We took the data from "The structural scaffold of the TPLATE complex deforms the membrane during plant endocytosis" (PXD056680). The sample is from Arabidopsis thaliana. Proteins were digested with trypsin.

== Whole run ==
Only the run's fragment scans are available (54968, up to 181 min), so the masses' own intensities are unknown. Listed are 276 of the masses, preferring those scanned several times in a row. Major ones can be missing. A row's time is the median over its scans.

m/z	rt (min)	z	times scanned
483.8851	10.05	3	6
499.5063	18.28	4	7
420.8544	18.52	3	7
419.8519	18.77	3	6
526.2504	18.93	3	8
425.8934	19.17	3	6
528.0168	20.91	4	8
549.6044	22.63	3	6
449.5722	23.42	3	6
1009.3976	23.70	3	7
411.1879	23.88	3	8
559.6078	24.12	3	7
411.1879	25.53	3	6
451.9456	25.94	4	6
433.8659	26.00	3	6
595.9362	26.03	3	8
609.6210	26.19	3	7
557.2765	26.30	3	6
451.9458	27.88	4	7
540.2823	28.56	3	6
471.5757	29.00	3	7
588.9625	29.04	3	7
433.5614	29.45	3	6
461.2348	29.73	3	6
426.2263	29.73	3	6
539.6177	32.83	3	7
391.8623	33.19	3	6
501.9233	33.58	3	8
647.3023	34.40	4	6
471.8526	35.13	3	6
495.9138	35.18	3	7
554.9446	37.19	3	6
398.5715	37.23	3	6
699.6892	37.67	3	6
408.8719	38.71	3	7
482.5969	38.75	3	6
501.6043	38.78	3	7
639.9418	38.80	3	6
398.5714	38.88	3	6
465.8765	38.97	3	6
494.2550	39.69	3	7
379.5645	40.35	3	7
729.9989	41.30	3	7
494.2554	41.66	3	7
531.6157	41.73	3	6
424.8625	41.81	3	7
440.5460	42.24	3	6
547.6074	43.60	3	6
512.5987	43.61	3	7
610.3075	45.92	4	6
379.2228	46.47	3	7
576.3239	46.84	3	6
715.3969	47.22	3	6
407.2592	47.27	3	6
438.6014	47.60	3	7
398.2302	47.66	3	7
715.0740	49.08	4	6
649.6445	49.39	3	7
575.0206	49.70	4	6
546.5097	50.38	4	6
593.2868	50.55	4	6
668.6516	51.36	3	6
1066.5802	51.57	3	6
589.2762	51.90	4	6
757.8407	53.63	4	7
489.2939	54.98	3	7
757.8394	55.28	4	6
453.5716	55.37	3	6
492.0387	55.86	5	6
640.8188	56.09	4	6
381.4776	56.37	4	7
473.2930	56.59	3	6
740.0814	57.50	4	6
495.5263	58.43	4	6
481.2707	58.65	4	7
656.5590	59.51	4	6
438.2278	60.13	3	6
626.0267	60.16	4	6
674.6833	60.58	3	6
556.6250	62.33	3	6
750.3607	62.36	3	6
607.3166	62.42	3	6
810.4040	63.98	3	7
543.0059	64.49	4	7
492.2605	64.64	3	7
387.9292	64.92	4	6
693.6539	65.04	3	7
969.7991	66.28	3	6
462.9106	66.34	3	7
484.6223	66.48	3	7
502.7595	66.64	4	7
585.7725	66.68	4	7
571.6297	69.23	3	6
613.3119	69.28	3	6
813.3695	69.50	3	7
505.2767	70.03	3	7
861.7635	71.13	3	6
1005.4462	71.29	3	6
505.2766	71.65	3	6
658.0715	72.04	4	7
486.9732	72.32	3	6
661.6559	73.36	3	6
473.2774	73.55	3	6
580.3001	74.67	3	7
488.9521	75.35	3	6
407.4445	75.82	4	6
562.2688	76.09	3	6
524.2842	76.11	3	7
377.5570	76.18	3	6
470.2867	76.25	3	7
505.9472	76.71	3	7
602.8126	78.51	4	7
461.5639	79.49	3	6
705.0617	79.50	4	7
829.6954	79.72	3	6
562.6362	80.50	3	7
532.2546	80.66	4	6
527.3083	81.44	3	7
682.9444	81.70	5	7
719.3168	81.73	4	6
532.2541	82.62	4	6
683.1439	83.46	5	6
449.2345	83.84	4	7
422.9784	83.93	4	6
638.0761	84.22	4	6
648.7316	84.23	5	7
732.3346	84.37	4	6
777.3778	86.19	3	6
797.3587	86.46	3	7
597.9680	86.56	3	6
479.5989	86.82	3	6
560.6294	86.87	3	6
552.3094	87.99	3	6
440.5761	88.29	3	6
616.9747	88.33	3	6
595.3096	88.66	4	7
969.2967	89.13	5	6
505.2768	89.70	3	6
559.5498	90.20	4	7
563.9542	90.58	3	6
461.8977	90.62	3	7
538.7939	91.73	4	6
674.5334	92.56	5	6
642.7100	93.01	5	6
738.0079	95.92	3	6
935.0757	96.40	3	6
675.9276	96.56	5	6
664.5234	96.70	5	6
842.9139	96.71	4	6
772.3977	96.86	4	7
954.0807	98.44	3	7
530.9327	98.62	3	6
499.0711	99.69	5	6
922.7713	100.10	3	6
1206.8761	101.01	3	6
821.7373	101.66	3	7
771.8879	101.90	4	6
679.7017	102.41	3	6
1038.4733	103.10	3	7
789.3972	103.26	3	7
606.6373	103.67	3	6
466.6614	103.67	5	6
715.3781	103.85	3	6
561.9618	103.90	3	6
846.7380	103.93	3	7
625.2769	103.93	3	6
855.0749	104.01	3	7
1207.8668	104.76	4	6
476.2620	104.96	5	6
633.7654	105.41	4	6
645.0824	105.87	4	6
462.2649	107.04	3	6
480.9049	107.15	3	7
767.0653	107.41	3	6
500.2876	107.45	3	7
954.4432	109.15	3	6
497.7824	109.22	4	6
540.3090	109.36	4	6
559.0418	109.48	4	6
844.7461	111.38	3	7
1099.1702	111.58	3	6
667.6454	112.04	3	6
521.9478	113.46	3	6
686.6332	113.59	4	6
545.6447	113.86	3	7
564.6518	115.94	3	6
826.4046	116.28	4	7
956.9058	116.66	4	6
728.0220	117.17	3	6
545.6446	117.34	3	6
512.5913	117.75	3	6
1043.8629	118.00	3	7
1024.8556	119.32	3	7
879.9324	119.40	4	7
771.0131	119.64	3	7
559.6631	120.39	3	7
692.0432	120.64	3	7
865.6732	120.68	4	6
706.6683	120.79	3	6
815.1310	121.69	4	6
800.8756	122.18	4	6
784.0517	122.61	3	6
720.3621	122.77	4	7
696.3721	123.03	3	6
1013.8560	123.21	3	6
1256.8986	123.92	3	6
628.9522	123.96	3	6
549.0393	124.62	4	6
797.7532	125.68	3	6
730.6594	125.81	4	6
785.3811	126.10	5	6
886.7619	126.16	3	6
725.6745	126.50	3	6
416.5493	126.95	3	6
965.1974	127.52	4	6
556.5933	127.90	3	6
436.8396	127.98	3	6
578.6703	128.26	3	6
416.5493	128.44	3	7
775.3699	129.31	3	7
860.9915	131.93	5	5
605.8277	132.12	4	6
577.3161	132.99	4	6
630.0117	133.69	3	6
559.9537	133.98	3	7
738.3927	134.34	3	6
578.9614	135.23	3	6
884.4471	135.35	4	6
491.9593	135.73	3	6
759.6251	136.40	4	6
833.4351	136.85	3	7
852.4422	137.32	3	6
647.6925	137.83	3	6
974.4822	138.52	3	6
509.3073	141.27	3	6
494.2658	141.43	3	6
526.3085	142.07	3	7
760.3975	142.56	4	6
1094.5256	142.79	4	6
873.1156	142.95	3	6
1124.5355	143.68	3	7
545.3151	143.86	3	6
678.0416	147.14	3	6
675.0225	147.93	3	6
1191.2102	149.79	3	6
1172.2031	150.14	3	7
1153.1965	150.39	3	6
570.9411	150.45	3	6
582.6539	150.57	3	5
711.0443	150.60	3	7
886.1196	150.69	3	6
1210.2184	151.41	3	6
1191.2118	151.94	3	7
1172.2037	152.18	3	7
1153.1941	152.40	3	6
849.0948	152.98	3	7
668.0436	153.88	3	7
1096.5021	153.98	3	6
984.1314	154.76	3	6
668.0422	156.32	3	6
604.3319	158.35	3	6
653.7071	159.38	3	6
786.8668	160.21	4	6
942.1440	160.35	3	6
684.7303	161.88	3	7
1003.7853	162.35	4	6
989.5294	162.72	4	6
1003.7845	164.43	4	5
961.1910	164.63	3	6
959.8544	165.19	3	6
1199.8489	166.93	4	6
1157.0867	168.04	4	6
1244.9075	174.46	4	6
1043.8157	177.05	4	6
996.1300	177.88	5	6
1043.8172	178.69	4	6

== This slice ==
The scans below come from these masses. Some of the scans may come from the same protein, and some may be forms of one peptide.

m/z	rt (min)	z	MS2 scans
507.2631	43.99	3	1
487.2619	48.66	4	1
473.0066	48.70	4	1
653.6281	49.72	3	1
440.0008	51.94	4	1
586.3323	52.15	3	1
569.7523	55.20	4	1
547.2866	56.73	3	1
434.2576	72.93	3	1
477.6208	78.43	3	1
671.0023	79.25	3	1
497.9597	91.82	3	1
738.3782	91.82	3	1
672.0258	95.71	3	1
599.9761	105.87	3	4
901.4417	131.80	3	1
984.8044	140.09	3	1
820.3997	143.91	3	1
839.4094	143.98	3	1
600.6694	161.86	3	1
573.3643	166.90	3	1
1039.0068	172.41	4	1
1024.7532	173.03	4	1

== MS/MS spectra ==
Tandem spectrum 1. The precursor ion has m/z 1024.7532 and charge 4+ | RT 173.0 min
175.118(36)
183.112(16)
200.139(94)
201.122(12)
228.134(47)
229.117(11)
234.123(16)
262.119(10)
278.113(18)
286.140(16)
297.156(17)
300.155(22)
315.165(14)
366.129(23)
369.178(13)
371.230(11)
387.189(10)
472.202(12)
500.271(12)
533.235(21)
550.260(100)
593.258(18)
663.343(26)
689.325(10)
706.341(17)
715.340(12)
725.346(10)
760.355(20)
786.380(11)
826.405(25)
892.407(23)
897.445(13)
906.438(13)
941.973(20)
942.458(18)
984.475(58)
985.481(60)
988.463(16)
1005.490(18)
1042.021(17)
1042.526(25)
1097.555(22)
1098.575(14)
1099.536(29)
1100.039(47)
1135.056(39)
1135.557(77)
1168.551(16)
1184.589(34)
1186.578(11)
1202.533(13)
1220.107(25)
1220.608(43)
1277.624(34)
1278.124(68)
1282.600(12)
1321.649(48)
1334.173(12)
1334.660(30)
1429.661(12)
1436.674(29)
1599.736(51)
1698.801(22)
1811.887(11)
Proposed sequence: NISYDIADLYNFIDGLADLSALVYDHSISAYLPYDR (99%)
From: Enhancer of rudimentary homolog (At5g10810, Q96319)
Labelled peaks: 175.118 [y1], 183.112 [int. IS-H2O], 200.139 [a2], 201.122 [int. IS], 228.134 [b2], 229.117 [int. DI], 234.123 [int. NF-CO], 262.119 [int. NF], 278.113 [int. YN], 286.140 [int. IDG], 297.156 [b3-H2O], 300.155 [int. DIA], 315.165 [b3], 366.129 [int. SYD], 371.230 [int. SALV], 387.189 [int. ADLS], 533.235 [y4-NH3], 550.260 [y4], 593.258 [b5], 663.343 [y5], 706.341 [b6], 760.355 [b7-NH3], 826.405 [y6], 892.407 [b8], 897.445 [y7], 906.438 [y15^2], 941.973 [y16^2], 984.475 [y8], 985.481 [y17^2], 988.463 [b9-NH3], 1005.490 [b9], 1042.021 [y18^2], 1042.526 [y18^2 13C], 1097.555 [y9], 1099.536 [y19^2], 1100.039 [y19^2 13C], 1135.056 [y20^2], 1135.557 [y20^2 13C], 1168.551 [b10], 1184.589 [y10], 1220.107 [y22^2], 1220.608 [y22^2 13C], 1277.624 [y23^2], 1278.124 [y23^2 13C], 1282.600 [b11], 1321.649 [y11], 1334.173 [y24^2], 1429.661 [b12], 1436.674 [y12], 1599.736 [y13], 1698.801 [y14], 1811.887 [y15]

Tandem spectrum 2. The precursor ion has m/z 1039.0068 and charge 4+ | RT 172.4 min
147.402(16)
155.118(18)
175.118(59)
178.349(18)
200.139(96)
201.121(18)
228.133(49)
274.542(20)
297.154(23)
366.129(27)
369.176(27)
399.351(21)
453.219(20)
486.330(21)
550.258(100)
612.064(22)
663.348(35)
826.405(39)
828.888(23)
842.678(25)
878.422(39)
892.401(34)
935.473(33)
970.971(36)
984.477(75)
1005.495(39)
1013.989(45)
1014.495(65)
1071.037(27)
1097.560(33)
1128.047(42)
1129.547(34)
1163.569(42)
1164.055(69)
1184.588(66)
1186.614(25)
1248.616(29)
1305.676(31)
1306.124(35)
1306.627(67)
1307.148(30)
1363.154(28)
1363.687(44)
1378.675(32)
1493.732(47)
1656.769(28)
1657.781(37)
Relative to scan 1, the neutral mass is about 57.01 Da heavier. The peaks in common include scan 1's b9, y1, y4, y5, y6, y8, y9 and y10. Moved by the same mass, divided by the ion's charge: that scan's y11 to 1378.675, y13 to 1656.769, y17^2 to 1013.989, y19^2 to 1128.047, y20^2 to 1163.569.
Proposed sequence: NISYDIADLYNFIDGLADLSALVYDH[Carbamidomethyl]SISAYLPYDR (90%)
From: Enhancer of rudimentary homolog (At5g10810, Q96319)
Labelled peaks: 175.118 [y1], 200.139 [a2], 201.121 [int. IS], 228.133 [b2], 297.154 [b3-H2O], 366.129 [int. SYD], 550.258 [y4], 663.348 [y5], 826.405 [y6], 828.888 [y13^2], 878.422 [y14^2], 892.401 [b8], 984.477 [y8], 1005.495 [b9], 1013.989 [y17^2], 1014.495 [y17^2 13C], 1097.560 [y9], 1128.047 [y19^2], 1163.569 [y20^2], 1184.588 [y10], 1248.616 [y22^2], 1306.124 [y23^2], 1306.627 [y23^2 13C], 1378.675 [y11], 1656.769 [y13], 1657.781 [b14]

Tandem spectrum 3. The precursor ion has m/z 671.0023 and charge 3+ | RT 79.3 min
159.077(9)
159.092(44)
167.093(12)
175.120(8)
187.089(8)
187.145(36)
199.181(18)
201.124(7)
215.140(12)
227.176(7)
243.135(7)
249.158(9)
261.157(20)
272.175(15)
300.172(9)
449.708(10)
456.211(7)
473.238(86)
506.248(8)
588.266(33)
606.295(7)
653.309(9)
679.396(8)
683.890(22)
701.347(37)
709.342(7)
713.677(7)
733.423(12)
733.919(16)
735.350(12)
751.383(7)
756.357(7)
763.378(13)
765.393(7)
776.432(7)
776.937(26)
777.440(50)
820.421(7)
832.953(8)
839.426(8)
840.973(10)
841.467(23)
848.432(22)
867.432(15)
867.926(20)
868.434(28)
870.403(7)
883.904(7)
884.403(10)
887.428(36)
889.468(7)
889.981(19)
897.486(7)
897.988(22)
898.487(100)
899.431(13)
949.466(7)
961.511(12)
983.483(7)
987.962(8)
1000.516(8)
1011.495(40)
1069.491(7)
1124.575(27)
Proposed sequence: YPVH[Carbamidomethyl]QSELLWIDPDNK (25%) / [Carbamidomethyl]-YPVHQSELLWIDPDNK (5%) / YPVHQSE[Carbamidomethyl]LLWIDPDNK (5%)
Localization is not certain.
From: CCR4-NOT transcription complex subunit 11 (AN1_LOCUS22628, A0A654G253), if the peptide is right
Labelled peaks for the first candidate: 159.092 [imm W], 261.157 [y2], 449.708 [b7^2], 456.211 [y4-NH3], 473.238 [y4], 506.248 [b8^2], 588.266 [y5], 701.347 [y6], 867.432 [y14-NH3^2], 867.926 [y14-NH3^2 13C], 868.434 [y14-NH3^2 13C2], 870.403 [y7-NH3], 887.428 [y7], 983.483 [y8-NH3], 1000.516 [y8], 1011.495 [b8], 1124.575 [b9]

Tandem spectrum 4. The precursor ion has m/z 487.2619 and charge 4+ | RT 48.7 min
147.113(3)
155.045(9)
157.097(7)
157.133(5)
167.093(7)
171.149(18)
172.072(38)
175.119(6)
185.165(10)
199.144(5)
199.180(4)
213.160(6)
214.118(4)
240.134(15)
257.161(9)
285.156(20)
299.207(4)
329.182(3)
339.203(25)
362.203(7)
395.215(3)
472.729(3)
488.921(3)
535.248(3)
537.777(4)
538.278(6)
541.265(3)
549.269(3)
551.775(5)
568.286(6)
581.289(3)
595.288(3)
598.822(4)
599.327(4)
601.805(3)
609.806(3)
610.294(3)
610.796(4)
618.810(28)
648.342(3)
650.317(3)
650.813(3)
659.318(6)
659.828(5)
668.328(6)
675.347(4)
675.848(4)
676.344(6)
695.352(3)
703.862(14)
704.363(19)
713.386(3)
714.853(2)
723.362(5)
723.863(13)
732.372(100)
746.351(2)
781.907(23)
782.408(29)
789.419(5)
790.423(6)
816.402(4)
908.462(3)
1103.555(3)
Proposed sequence: GNLVVGGITYRPYH[Carbamidomethyl]SQK (75%)
From: Histone acetyltransferase GCN5 (HAG1, Q9AR19), if the peptide is right
Labelled peaks: 147.113 [y1], 155.045 [b2-NH3], 157.097 [int. VG], 171.149 [int. VV-CO], 172.072 [b2], 185.165 [int. LV-CO], 199.144 [int. VV], 213.160 [int. LV], 214.118 [int. VGG], 257.161 [a3], 285.156 [b3], 329.182 [int. GGIT], 362.203 [y3], 538.278 [y4-H2O], 568.286 [y8^2], 609.806 [y9-H2O^2], 610.294 [y9-NH3^2], 610.796 [y9-NH3^2 13C], 618.810 [y9^2], 675.347 [y10^2], 675.848 [y10^2 13C], 676.344 [y10^2 13C2], 695.352 [y11-NH3^2], 703.862 [y11^2], 704.363 [y11^2 13C], 723.362 [y12-H2O^2], 723.863 [y12-NH3^2], 732.372 [y12^2], 781.907 [y13^2], 782.408 [y13^2 13C], 816.402 [y6]

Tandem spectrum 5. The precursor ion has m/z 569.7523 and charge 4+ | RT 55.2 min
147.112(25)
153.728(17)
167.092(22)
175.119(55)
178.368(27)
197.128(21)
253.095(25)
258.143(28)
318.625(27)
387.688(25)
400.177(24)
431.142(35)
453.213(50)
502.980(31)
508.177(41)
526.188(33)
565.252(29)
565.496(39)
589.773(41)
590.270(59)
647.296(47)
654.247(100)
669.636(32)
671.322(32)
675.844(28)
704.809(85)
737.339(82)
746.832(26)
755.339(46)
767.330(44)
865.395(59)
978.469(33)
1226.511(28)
Proposed sequence: DHDGTQLTDDEALQFHYDR (99%)
From: EMB2765 (AXX17_At2g35650, A0A178VV92)
Labelled peaks: 175.119 [y1], 253.095 [b2], 318.625 [b6-H2O^2], 431.142 [int. DDEA], 453.213 [y3], 508.177 [b5-H2O], 526.188 [b5], 565.252 [precursor-H2O^4], 565.496 [precursor-NH3^4], 589.773 [y9^2], 590.270 [y4], 647.296 [y10^2], 654.247 [b6], 704.809 [y11^2], 737.339 [y5], 746.832 [y12-NH3^2], 755.339 [y12^2], 767.330 [b7], 865.395 [y6], 978.469 [y7]

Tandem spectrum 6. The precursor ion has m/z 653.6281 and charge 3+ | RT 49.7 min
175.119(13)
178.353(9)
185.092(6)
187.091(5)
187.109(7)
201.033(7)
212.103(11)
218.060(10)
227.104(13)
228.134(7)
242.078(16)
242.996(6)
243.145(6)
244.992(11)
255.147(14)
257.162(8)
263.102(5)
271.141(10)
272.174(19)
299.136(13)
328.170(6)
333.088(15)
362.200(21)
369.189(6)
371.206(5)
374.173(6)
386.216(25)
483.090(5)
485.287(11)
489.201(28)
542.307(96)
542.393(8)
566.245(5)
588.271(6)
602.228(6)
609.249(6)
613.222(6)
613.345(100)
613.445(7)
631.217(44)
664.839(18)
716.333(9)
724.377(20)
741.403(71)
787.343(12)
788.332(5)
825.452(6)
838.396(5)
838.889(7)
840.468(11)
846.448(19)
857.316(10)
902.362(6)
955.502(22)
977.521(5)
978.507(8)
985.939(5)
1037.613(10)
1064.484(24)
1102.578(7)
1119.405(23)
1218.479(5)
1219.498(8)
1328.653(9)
Proposed sequence: GC[Carbamidomethyl]DPNSPEFDVQAGVNPR (99%)
From: CCR4-NOT transcription complex subunit 11 (AN1_LOCUS22628, A0A654G253)
Labelled peaks: 175.119 [y1], 185.092 [int. SP], 212.103 [int. PN], 218.060 [b2], 227.104 [int. PE], 228.134 [int. VQ], 243.145 [y4^2], 255.147 [y2-NH3], 263.102 [int. FD], 271.141 [int. GVN], 272.174 [y2], 299.136 [int. PNS], 333.088 [b3], 369.189 [y3-NH3], 371.206 [y7^2], 374.173 [int. PEF], 386.216 [y3], 485.287 [y4], 489.201 [int. PEFD], 542.307 [y5], 588.271 [int. PEFDV], 613.345 [y6], 631.217 [b6], 664.839 [y12^2], 716.333 [int. PEFDVQ], 724.377 [y7-NH3], 741.403 [y7], 840.468 [y8], 857.316 [b8], 955.502 [y9], 1102.578 [y10], 1119.405 [b10], 1218.479 [b11], 1328.653 [y12]

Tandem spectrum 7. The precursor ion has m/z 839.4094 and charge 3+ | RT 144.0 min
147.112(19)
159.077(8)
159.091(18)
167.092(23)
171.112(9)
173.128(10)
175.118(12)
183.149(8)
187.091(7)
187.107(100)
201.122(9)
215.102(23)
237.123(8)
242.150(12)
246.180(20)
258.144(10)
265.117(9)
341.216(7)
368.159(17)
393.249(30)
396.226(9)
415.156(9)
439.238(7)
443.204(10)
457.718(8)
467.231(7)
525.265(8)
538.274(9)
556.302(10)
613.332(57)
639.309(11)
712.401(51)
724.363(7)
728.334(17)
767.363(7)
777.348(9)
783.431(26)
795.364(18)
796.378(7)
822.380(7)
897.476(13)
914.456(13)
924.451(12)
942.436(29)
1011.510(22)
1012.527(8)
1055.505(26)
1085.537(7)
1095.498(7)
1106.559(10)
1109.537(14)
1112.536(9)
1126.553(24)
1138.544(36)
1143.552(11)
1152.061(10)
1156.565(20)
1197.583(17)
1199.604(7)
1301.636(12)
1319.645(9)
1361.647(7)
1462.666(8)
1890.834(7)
Proposed sequence: DVDGLTH[Carbamidomethyl]FLTYADNNAVGYFVK (60%) / DVD[Carbamidomethyl]GLTHFLTYADNNAVGYFVK (5%)
Localization is not certain.
From: Histone acetyltransferase GCN5 (HAG1, Q9AR19), if the peptide is right
Labelled peaks for the first candidate: 147.112 [y1], 171.112 [int. GL], 187.107 [a2], 215.102 [b2], 237.123 [int. TY-CO], 246.180 [y2], 265.117 [int. TY], 368.159 [int. GYF], 393.249 [y3], 415.156 [int. ADNN], 443.204 [int. TH[Carbamidomethyl]F], 467.231 [int. VGYF], 525.265 [int. FLTY], 556.302 [y4], 613.332 [y5], 712.401 [y6], 767.363 [a7], 777.348 [b7-H2O], 783.431 [y7], 795.364 [b7], 897.476 [y8], 942.436 [b8], 1011.510 [y9], 1055.505 [b9], 1085.537 [y19-NH3^2], 1109.537 [y10-NH3], 1126.553 [y10], 1138.544 [b10-H2O], 1156.565 [b10], 1197.583 [y11], 1301.636 [b11-H2O], 1319.645 [b11]

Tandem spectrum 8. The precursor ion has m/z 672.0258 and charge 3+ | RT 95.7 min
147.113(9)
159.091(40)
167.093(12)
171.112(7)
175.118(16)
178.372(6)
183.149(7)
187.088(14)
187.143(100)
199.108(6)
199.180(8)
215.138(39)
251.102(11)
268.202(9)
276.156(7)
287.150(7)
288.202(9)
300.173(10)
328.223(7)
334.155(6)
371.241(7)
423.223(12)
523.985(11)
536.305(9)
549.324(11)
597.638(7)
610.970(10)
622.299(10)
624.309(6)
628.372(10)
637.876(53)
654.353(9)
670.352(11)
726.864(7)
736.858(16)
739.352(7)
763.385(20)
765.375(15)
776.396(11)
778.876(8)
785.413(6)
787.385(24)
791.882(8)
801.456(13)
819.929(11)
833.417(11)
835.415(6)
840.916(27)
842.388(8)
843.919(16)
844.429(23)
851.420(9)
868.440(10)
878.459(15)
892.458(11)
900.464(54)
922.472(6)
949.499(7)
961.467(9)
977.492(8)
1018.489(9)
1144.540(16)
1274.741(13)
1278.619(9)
Proposed sequence: TLIITH[Carbamidomethyl]SNQALNDLFEK (90%)
From: EMB2765 (AXX17_At2g35650, A0A178VV92)
Labelled peaks: 147.113 [y1], 187.143 [a2], 215.138 [b2], 276.156 [y2], 328.223 [b3], 423.223 [y3], 536.305 [y4], 736.858 [y12^2], 765.375 [y6], 778.876 [y13-NH3^2], 787.385 [y13^2], 835.415 [y14-NH3^2], 843.919 [y14^2], 878.459 [y7], 900.464 [y15^2], 949.499 [y8], 1278.619 [y11]

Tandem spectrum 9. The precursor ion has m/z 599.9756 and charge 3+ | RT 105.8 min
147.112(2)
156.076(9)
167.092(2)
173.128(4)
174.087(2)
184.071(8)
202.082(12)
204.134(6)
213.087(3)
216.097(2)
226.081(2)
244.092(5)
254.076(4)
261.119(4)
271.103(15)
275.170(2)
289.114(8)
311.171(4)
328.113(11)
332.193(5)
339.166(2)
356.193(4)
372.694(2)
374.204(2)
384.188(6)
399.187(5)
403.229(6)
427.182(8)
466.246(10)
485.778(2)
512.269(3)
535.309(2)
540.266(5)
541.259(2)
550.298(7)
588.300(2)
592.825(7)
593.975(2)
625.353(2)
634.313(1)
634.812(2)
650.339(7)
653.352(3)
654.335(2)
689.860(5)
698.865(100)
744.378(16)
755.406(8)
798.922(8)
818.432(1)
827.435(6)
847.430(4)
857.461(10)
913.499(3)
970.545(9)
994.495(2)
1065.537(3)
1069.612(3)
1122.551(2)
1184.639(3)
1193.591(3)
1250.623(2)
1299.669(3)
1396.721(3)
Proposed sequence: [Carbamidomethyl]-SGSLKLYYREYFSK (40%)
From: Probable LRR receptor-like serine/threonine-protein kinase At5g59680 (At5g59680, Q9FN93), if the peptide is right
Labelled peaks: 147.112 [y1], 174.087 [a2], 184.071 [b2-H2O], 202.082 [b2], 261.119 [a3], 271.103 [b3-H2O], 289.114 [b3], 384.188 [b4-H2O], 593.975 [precursor-H2O^3], 634.812 [y9^2], 689.860 [y10-H2O^2], 698.865 [y10^2], 755.406 [y11^2], 798.922 [y12^2], 818.432 [y13-H2O^2], 827.435 [y13^2], 1250.623 [y9-H2O], 1396.721 [y10]

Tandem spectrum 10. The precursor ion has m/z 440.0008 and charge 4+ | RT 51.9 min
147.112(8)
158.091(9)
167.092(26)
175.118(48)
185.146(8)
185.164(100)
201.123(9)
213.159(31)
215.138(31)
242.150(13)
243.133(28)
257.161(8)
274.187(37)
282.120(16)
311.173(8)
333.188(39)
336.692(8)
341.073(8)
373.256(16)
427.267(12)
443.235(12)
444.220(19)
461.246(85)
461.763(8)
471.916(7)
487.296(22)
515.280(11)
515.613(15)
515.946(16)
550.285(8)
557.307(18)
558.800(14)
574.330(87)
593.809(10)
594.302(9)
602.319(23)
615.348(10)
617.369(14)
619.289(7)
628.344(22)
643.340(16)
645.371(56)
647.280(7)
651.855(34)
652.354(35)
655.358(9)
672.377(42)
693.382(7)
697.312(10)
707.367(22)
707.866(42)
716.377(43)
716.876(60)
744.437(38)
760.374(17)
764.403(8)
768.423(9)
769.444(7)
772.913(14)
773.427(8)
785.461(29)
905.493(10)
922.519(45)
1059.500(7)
Proposed sequence: LVLEVSH[Carbamidomethyl]HLGQNVVR (90%)
From: ATP synthase subunit beta-1, mitochondrial (At5g08670, P83483) (or a close relative)
Labelled peaks: 158.091 [y1-NH3], 175.118 [y1], 185.164 [a2], 213.159 [b2], 215.138 [int. LE-CO], 243.133 [int. LE], 257.161 [y2-NH3], 274.187 [y2], 282.120 [int. SH[Carbamidomethyl]], 336.692 [y6^2], 373.256 [y3], 461.763 [y8^2], 487.296 [y4], 515.613 [y13^3], 515.946 [y13^3 13C], 550.285 [y9-NH3^2], 558.800 [y9^2], 593.809 [y10-NH3^2], 602.319 [y10^2], 643.340 [y11-NH3^2], 651.855 [y11^2], 652.354 [y11^2 13C], 672.377 [y6], 707.367 [y12-H2O^2], 707.866 [y12-NH3^2], 716.377 [y12^2], 716.876 [y12^2 13C], 764.403 [y13-NH3^2], 772.913 [y13^2], 785.461 [y7], 905.493 [y8-NH3], 922.519 [y8]

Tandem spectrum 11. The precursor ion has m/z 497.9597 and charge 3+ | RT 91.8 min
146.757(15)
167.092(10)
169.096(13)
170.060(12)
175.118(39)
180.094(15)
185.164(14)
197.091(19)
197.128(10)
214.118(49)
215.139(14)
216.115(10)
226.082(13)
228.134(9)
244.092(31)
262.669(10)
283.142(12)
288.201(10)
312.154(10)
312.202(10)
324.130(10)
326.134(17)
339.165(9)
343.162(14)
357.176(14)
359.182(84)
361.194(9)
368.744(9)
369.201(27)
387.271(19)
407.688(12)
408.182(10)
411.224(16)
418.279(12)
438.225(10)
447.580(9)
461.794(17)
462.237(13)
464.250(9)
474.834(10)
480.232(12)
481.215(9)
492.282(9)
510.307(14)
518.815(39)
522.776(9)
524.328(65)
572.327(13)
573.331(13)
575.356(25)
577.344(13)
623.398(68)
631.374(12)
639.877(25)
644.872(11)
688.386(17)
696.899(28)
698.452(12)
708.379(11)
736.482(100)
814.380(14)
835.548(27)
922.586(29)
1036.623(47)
Proposed sequence: VNELNSVIVHVLR (99%)
From: Pentatricopeptide repeat-containing protein At5g39710 (EMB2745, Q9FIX3)
Labelled peaks: 175.118 [y1], 197.091 [b2-NH3], 214.118 [b2], 226.082 [int. NE-H2O], 228.134 [int. LN], 244.092 [int. NE], 262.669 [y4^2], 288.201 [y2], 312.202 [y5^2], 326.134 [b3-NH3], 339.165 [int. NEL-H2O], 343.162 [b3], 357.176 [int. NEL], 368.744 [y6^2], 387.271 [y3], 418.279 [y7^2], 461.794 [y8^2], 492.282 [precursor-NH3^3], 510.307 [y9-NH3^2], 518.815 [y9^2], 524.328 [y4], 575.356 [y10^2], 623.398 [y5], 639.877 [y11^2], 688.386 [y12-NH3^2], 696.899 [y12^2], 736.482 [y6], 835.548 [y7], 922.586 [y8], 1036.623 [y9]

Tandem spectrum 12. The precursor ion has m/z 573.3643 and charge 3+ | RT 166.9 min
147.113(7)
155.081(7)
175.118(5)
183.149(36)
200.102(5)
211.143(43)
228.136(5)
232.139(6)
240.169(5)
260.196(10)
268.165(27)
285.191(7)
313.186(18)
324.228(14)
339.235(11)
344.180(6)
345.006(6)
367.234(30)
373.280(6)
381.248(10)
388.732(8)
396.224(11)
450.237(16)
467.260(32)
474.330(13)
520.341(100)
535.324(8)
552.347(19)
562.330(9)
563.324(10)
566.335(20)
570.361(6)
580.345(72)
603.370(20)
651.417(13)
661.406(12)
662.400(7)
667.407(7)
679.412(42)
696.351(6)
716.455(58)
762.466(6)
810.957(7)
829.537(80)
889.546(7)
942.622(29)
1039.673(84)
Proposed sequence: QALPGLVPLLLETLLK (99%)
From: Importin subunit beta-1 (KPNB1, Q9FJD4)
Labelled peaks: 147.113 [y1], 155.081 [int. PG], 183.149 [int. LP-CO], 200.102 [b2], 211.143 [int. LP], 260.196 [y2], 268.165 [int. LPG], 285.191 [a3], 313.186 [b3], 324.228 [int. PLL], 344.180 [int. LET], 367.234 [int. PGLV], 373.280 [y3], 381.248 [int. LPGL], 450.237 [b5-NH3], 467.260 [b5], 474.330 [y4], 520.341 [y9^2], 552.347 [a6], 562.330 [b6-H2O], 580.345 [b6], 603.370 [y5], 651.417 [a7], 661.406 [b7-H2O], 679.412 [b7], 716.455 [y6], 829.537 [y7], 889.546 [b9], 942.622 [y8], 1039.673 [y9]

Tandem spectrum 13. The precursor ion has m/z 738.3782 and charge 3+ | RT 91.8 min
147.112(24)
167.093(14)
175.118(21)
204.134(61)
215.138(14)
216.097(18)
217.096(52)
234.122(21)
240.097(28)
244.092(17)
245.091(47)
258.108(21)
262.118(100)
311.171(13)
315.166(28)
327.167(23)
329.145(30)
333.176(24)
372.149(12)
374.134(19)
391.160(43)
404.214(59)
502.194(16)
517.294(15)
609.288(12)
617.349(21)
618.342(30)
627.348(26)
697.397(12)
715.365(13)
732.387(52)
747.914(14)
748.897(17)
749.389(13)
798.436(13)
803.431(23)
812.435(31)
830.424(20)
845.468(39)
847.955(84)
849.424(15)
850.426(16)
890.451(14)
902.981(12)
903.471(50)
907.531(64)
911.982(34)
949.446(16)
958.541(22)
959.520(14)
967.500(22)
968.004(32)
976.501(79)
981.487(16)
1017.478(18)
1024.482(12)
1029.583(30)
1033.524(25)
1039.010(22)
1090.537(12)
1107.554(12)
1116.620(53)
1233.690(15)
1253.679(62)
Proposed sequence: FNEQAEQIHSAIINTIAEGK (99%)
From: Isocitrate dehydrogenase [NAD] catalytic subunit 5, mitochondrial (IDH5, Q945K7)
Labelled peaks: 147.112 [y1], 167.093 [y3^2], 204.134 [y2], 215.138 [int. TI], 216.097 [int. NT], 234.122 [a2], 240.097 [int. EQ-H2O], 244.092 [int. NE], 245.091 [b2-NH3], 258.108 [int. EQ], 262.118 [b2], 315.166 [y3-H2O], 329.145 [int. EQA], 333.176 [y3], 372.149 [int. NEQ], 374.134 [b3-NH3], 391.160 [b3], 404.214 [y4], 502.194 [b4-NH3], 517.294 [y5], 618.342 [y6], 627.348 [y12^2], 715.365 [y7-NH3], 732.387 [y7], 747.914 [y14^2], 803.431 [y15-H2O^2], 812.435 [y15^2], 845.468 [y8], 847.955 [y16^2], 902.981 [y17-H2O^2], 903.471 [y17-NH3^2], 911.982 [y17^2], 958.541 [y9], 967.500 [y18-H2O^2], 968.004 [y18-H2O^2 13C], 976.501 [y18^2], 1029.583 [y10], 1033.524 [y19^2], 1116.620 [y11], 1253.679 [y12]

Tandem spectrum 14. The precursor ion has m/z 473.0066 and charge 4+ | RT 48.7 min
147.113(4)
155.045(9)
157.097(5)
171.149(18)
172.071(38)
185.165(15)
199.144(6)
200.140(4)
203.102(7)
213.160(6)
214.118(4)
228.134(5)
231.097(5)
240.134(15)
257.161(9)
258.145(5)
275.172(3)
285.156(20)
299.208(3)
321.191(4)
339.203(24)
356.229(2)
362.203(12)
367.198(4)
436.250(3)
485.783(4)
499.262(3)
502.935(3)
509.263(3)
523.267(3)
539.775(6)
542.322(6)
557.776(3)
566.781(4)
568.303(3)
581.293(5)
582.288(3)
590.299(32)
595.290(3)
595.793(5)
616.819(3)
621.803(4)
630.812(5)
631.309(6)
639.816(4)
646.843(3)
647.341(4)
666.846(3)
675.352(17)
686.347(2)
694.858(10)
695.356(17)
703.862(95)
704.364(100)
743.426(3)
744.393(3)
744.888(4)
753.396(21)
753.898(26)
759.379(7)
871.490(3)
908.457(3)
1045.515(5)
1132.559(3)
Proposed sequence: GNLVVGGITYRPYHSQK (99%)
From: Histone acetyltransferase GCN5 (HAG1, Q9AR19)
Labelled peaks: 147.113 [y1], 155.045 [b2-NH3], 157.097 [int. VG], 171.149 [int. VV-CO], 172.071 [b2], 185.165 [int. LV-CO], 199.144 [int. VV], 200.140 [int. NL-CO], 213.160 [int. LV], 214.118 [int. VGG], 228.134 [int. NL], 257.161 [a3], 258.145 [y2-NH3], 275.172 [y2], 285.156 [b3], 362.203 [y3], 367.198 [b4-NH3], 499.262 [y4], 539.775 [y8^2], 581.293 [y9-H2O^2], 590.299 [y9^2], 646.843 [y10^2], 647.341 [y10^2 13C], 675.352 [y11^2], 694.858 [y12-H2O^2], 695.356 [y12-NH3^2], 703.862 [y12^2], 704.364 [y12^2 13C], 744.393 [y13-H2O^2], 744.888 [y13-NH3^2], 753.396 [y13^2], 753.898 [y13^2 13C], 759.379 [y6]

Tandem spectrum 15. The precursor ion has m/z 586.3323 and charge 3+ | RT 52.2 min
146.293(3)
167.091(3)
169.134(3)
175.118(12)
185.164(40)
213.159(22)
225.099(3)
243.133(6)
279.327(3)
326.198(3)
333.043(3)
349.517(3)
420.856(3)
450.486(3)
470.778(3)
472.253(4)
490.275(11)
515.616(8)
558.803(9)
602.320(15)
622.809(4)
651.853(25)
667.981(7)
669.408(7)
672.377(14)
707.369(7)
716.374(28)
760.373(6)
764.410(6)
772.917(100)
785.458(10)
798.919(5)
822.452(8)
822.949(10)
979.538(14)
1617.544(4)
The same neutral mass as scan 10, at another charge and at about the same time. A modification may sit on another residue here, which would move the fragments between the two sites. Shared peaks include that scan's y6, y7, y9^2, y10^2, y11^2, y12^2, y13^2 and y13^3.
Proposed sequence: LVLEVSHH[Carbamidomethyl]LGQNVVR (90%)
From: ATP synthase subunit beta-1, mitochondrial (At5g08670, P83483) (or a close relative)
Labelled peaks: 175.118 [y1], 185.164 [a2], 213.159 [b2], 225.099 [int. SH], 243.133 [int. LE], 490.275 [y8^2], 515.616 [y13^3], 558.803 [y9^2], 602.320 [y10^2], 651.853 [y11^2], 672.377 [y6], 707.369 [y12-H2O^2], 716.374 [y12^2], 764.410 [y13-NH3^2], 772.917 [y13^2], 785.458 [y7], 822.452 [y14^2], 822.949 [y14^2 13C], 979.538 [y8]

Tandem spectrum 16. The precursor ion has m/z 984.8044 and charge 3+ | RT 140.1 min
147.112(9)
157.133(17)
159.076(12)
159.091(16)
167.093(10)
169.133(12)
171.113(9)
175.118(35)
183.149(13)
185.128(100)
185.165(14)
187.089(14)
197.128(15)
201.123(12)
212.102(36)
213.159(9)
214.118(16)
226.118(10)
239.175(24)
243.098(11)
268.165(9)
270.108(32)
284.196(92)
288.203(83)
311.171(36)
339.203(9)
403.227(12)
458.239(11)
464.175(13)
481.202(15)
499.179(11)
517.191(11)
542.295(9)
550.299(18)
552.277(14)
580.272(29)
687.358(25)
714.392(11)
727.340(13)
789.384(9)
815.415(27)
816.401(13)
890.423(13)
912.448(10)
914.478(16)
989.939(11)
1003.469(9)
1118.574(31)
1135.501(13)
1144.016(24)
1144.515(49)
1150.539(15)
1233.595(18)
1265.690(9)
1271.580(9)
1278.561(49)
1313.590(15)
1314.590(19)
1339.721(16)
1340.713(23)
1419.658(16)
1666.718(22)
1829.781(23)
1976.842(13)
Proposed sequence: LAVLPGDPNVFYSC[Carbamidomethyl]GEDGFVQHFDIR (99%)
From: Transducin/WD40 repeat-like superfamily protein (At3g45620, F4J6P6)
Labelled peaks: 157.133 [a2], 171.113 [int. AV], 175.118 [y1], 185.128 [b2], 185.165 [int. VL-CO], 212.102 [int. PN], 213.159 [int. VL], 214.118 [int. NV], 268.165 [int. LPG], 270.108 [int. PGD], 284.196 [b3], 288.203 [y2], 311.171 [int. PNV], 403.227 [y3], 458.239 [int. PNVF], 481.202 [int. PGDPN], 550.299 [y4], 580.272 [int. PGDPNV], 687.358 [y5], 815.415 [y6], 914.478 [y7], 1118.574 [y9], 1135.501 [y19-NH3^2], 1144.016 [y19^2], 1144.515 [y19^2 13C], 1233.595 [y10], 1278.561 [y22^2], 1419.658 [y12], 1666.718 [y14], 1829.781 [y15], 1976.842 [y16]

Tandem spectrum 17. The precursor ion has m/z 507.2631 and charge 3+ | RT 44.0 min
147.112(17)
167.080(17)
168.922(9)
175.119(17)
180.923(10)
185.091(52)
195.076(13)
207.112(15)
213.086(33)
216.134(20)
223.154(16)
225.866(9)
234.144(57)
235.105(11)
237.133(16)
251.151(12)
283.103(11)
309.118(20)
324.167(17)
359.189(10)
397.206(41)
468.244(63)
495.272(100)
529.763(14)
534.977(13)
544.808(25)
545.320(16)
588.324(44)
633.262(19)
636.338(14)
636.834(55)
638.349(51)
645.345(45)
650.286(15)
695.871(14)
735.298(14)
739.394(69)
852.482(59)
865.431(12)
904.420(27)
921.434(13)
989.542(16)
Proposed sequence: ETNSVHITGLAYSK (99%)
From: Transducin/WD40 repeat-like superfamily protein (At3g45620, F4J6P6)
Labelled peaks: 147.112 [y1], 213.086 [b2-H2O], 216.134 [y2-H2O], 223.154 [int. HI-CO], 234.144 [y2], 237.133 [int. VH], 251.151 [int. HI], 324.167 [int. SVH], 397.206 [y3], 468.244 [y4], 495.272 [y9^2], 544.808 [y10^2], 588.324 [y11^2], 636.338 [y12-H2O^2], 636.834 [y12-NH3^2], 638.349 [y6], 645.345 [y12^2], 650.286 [b6-H2O], 695.871 [y13^2], 739.394 [y7], 852.482 [y8], 921.434 [b9-H2O], 989.542 [y9]

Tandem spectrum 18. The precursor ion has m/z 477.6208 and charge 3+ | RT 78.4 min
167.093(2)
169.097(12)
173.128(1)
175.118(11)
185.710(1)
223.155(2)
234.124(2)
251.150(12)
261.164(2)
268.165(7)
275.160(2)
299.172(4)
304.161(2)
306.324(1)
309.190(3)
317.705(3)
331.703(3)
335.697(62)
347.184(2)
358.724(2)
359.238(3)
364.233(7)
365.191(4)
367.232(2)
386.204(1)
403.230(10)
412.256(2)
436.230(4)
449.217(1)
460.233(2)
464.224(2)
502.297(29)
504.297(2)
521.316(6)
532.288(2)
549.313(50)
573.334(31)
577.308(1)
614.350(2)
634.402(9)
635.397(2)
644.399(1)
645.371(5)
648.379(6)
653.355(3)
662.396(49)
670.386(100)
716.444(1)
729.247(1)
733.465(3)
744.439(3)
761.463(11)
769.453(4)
Proposed sequence: LHLNALVPAVVER (99%)
From: CLIP-associated protein (CLASP, Q8RWY6)
Labelled peaks: 169.097 [int. PA], 175.118 [y1], 223.155 [a2], 251.150 [b2], 268.165 [int. VPA], 275.160 [b5^2], 299.172 [int. LNA], 304.161 [y2], 331.703 [b6^2], 335.697 [y6^2], 364.233 [b3], 365.191 [int. HLN], 367.232 [int. VPAV], 386.204 [y3-NH3], 403.230 [y3], 412.256 [int. LNAL], 436.230 [int. HLNA], 502.297 [y4], 521.316 [a5], 532.288 [b5-NH3], 549.313 [b5], 573.334 [y5], 634.402 [a6], 645.371 [b6-NH3], 653.355 [y6-NH3], 662.396 [b6], 670.386 [y6], 733.465 [a7], 744.439 [b7-NH3], 761.463 [b7], 769.453 [y7]

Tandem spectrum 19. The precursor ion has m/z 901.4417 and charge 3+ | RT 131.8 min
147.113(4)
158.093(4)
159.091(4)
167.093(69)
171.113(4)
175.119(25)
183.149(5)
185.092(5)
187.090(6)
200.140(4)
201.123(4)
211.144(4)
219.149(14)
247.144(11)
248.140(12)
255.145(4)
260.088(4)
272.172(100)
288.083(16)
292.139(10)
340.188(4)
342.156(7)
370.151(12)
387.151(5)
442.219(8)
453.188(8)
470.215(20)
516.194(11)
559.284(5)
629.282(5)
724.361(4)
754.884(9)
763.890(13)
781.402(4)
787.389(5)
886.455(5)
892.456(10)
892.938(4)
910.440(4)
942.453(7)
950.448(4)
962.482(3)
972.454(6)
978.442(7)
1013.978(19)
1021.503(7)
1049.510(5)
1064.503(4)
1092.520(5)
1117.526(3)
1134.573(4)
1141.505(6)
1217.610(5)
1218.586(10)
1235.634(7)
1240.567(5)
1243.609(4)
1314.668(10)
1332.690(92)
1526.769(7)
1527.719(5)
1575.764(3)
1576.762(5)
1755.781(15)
Proposed sequence: VFTTAGVPIEWEEH[Carbamidomethyl]YVGTEIDPR (40%)
From: Isocitrate dehydrogenase [NAD] catalytic subunit 5, mitochondrial (IDH5, Q945K7), if the peptide is right
Labelled peaks: 158.093 [y1-NH3], 159.091 [imm W], 175.119 [y1], 219.149 [a2], 247.144 [b2], 255.145 [y2-NH3], 272.172 [y2], 340.188 [int. PIE], 559.284 [b6-H2O], 787.389 [y7], 886.455 [y8], 1013.978 [y16^2], 1243.609 [y10]

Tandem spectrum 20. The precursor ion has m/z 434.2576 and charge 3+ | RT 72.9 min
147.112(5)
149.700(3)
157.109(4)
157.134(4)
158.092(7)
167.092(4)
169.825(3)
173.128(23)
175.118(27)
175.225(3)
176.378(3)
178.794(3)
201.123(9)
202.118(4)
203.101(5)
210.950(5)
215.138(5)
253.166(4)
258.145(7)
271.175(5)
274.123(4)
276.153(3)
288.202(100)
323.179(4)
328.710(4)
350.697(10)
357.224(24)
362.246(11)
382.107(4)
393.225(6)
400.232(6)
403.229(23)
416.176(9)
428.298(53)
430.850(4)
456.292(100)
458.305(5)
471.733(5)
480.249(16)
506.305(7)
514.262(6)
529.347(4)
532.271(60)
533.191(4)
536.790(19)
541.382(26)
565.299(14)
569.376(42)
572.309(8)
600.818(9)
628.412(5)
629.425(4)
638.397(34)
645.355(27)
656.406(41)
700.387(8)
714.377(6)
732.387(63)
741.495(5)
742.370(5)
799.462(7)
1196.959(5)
Proposed sequence: RLSVLSLEDLR (99%)
From: EMB2765 (AXX17_At2g35650, A0A178VV92)
Labelled peaks: 157.109 [y1-H2O], 158.092 [y1-NH3], 173.128 [int. LS-CO], 175.118 [y1], 201.123 [int. LS], 202.118 [y3^2], 253.166 [b2-NH3], 271.175 [y2-NH3], 288.202 [y2], 323.179 [y5^2], 328.710 [b6^2], 357.224 [b3], 403.229 [y3], 428.298 [a4], 456.292 [b4], 514.262 [y4-H2O], 532.271 [y4], 541.382 [a5], 569.376 [b5], 628.412 [a6], 638.397 [b6-H2O], 645.355 [y5], 656.406 [b6], 714.377 [y6-H2O], 732.387 [y6]

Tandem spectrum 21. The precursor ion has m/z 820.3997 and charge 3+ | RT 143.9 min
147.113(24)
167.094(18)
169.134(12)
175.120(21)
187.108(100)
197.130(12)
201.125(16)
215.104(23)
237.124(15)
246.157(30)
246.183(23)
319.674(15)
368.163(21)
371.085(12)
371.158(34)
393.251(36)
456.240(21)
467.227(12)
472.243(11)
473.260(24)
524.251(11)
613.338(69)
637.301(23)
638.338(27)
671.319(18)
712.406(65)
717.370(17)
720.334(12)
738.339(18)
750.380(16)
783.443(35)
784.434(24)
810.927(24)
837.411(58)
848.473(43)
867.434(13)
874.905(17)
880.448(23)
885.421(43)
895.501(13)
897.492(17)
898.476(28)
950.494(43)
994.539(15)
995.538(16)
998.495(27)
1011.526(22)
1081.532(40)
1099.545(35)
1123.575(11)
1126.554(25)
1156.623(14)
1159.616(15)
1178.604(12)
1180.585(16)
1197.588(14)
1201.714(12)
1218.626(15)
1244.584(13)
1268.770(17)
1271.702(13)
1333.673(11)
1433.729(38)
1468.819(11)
Proposed sequence: DVDGLTHFLTYADNNAVGYFVK (99%)
From: Histone acetyltransferase GCN5 (HAG1, Q9AR19)
Labelled peaks: 147.113 [y1], 187.108 [a2], 197.130 [y3^2], 215.104 [b2], 246.183 [y2], 368.163 [int. GYF], 393.251 [y3], 467.227 [int. VGYF], 613.338 [y5], 712.406 [y6], 720.334 [b7-H2O], 738.339 [b7], 783.443 [y7], 880.448 [y8-NH3], 885.421 [b8], 897.492 [y8], 998.495 [b9], 1011.526 [y9], 1081.532 [b10-H2O], 1099.545 [b10], 1126.554 [y10], 1197.588 [y11], 1244.584 [b11-H2O]

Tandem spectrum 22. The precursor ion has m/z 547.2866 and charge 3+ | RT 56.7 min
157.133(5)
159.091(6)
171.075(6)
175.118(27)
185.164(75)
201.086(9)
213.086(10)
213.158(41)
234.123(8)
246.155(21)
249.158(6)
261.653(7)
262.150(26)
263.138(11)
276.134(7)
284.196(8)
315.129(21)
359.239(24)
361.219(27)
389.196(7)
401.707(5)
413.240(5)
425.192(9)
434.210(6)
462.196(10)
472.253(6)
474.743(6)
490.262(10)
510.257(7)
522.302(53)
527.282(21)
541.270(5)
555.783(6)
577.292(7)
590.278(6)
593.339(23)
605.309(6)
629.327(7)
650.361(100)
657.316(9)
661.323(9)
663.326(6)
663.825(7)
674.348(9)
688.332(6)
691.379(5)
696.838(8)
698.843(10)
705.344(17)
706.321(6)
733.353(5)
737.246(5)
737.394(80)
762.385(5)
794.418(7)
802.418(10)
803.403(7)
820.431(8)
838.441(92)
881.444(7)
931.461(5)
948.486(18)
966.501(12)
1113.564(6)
Proposed sequence: VLAENFQTSGAYIAR (99%)
From: Histone acetyltransferase GCN5 (HAG1, Q9AR19)
Labelled peaks: 175.118 [y1], 185.164 [a2], 201.086 [int. AE], 213.158 [b2], 246.155 [y2], 261.653 [y4^2], 276.134 [int. FQ], 284.196 [b3], 315.129 [int. AEN], 359.239 [y3], 413.240 [b4], 462.196 [int. AENF], 474.743 [y9-H2O^2], 510.257 [b5-NH3], 522.302 [y4], 527.282 [b5], 593.339 [y5], 605.309 [y11-H2O^2], 650.361 [y6], 657.316 [b6-NH3], 674.348 [b6], 705.344 [y13-H2O^2], 737.394 [y7], 762.385 [y14-NH3^2], 820.431 [y8-H2O], 838.441 [y8], 948.486 [y9-H2O], 966.501 [y9], 1113.564 [y10]

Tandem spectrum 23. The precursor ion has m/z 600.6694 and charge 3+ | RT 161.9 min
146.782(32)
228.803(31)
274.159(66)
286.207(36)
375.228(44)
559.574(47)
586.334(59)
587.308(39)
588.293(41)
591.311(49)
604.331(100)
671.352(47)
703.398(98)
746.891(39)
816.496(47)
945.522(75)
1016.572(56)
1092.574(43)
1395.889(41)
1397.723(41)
Proposed sequence: VNALLC[Carbamidomethyl]LAELVQTLDK (90%)
From: SCY1-like protein 2 A (SCYL2A, F4I313) (or a close relative)
Labelled peaks: 375.228 [y3], 587.308 [y5-NH3], 604.331 [y5], 671.352 [b6], 703.398 [y6], 816.496 [y7], 945.522 [y8], 1016.572 [y9]

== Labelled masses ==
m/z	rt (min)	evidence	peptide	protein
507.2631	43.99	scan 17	ETNSVHITGLAYSK	Transducin/WD40 repeat-like superfamily protein (F4J6P6)
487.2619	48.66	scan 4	GNLVVGGITYRPYH[Carbamidomethyl]SQK (uncertain)	HAG1, if the peptide is right
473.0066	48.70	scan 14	GNLVVGGITYRPYHSQK	HAG1
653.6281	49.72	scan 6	GC[Carbamidomethyl]DPNSPEFDVQAGVNPR	CCR4-NOT transcription complex subunit 11 (A0A654G253)
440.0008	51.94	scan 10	LVLEVSH[Carbamidomethyl]HLGQNVVR	At5g08670 (or a close relative)
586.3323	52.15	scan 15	LVLEVSHH[Carbamidomethyl]LGQNVVR	At5g08670 (or a close relative)
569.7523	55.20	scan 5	DHDGTQLTDDEALQFHYDR	EMB2765 (A0A178VV92)
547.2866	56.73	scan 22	VLAENFQTSGAYIAR	HAG1
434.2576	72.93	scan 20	RLSVLSLEDLR	EMB2765 (A0A178VV92)
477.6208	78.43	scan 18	LHLNALVPAVVER	CLASP
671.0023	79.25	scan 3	YPVH[Carbamidomethyl]QSELLWIDPDNK (only a guess)	CCR4-NOT transcription complex subunit 11 (A0A654G253), if the peptide is right
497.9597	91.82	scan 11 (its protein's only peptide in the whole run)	VNELNSVIVHVLR	EMB2745 (rests on one peptide)
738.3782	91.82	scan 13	FNEQAEQIHSAIINTIAEGK	IDH5
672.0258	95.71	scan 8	TLIITH[Carbamidomethyl]SNQALNDLFEK	EMB2765 (A0A178VV92)
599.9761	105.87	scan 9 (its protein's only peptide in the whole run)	[Carbamidomethyl]-SGSLKLYYREYFSK (only a guess)	At5g59680, if the peptide is right (rests on one peptide)
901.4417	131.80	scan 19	VFTTAGVPIEWEEH[Carbamidomethyl]YVGTEIDPR (only a guess)	IDH5, if the peptide is right
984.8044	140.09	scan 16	LAVLPGDPNVFYSC[Carbamidomethyl]GEDGFVQHFDIR	Transducin/WD40 repeat-like superfamily protein (F4J6P6)
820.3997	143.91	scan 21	DVDGLTHFLTYADNNAVGYFVK	HAG1
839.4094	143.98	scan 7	DVDGLTH[Carbamidomethyl]FLTYADNNAVGYFVK (uncertain)	HAG1, if the peptide is right
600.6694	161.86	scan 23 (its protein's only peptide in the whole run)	VNALLC[Carbamidomethyl]LAELVQTLDK	SCYL2A (or a close relative) (rests on one peptide)
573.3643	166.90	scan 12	QALPGLVPLLLETLLK	KPNB1
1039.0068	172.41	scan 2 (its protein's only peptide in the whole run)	NISYDIADLYNFIDGLADLSALVYDH[Carbamidomethyl]SISAYLPYDR	At5g10810 (rests on one peptide)
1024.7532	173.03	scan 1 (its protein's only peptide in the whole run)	NISYDIADLYNFIDGLADLSALVYDHSISAYLPYDR	At5g10810 (rests on one peptide)

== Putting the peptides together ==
- Scans 5, 8 and 20: 3 peptides of EMB2765 (AXX17_At2g35650, A0A178VV92). These scans cover residues 362-380, 415-425 and 913-929 of its 1509 residues.
- Scans 14, 21 and 22: 3 peptides of Histone acetyltransferase GCN5 (HAG1, Q9AR19). These scans cover residues 190-204, 270-286 and 318-339 of its 568 residues. Scans 4 and 7 may belong here too.
- Scans 16 and 17: 2 peptides of Transducin/WD40 repeat-like superfamily protein (At3g45620, F4J6P6). These scans cover residues 184-209 and 292-305 of its 515 residues.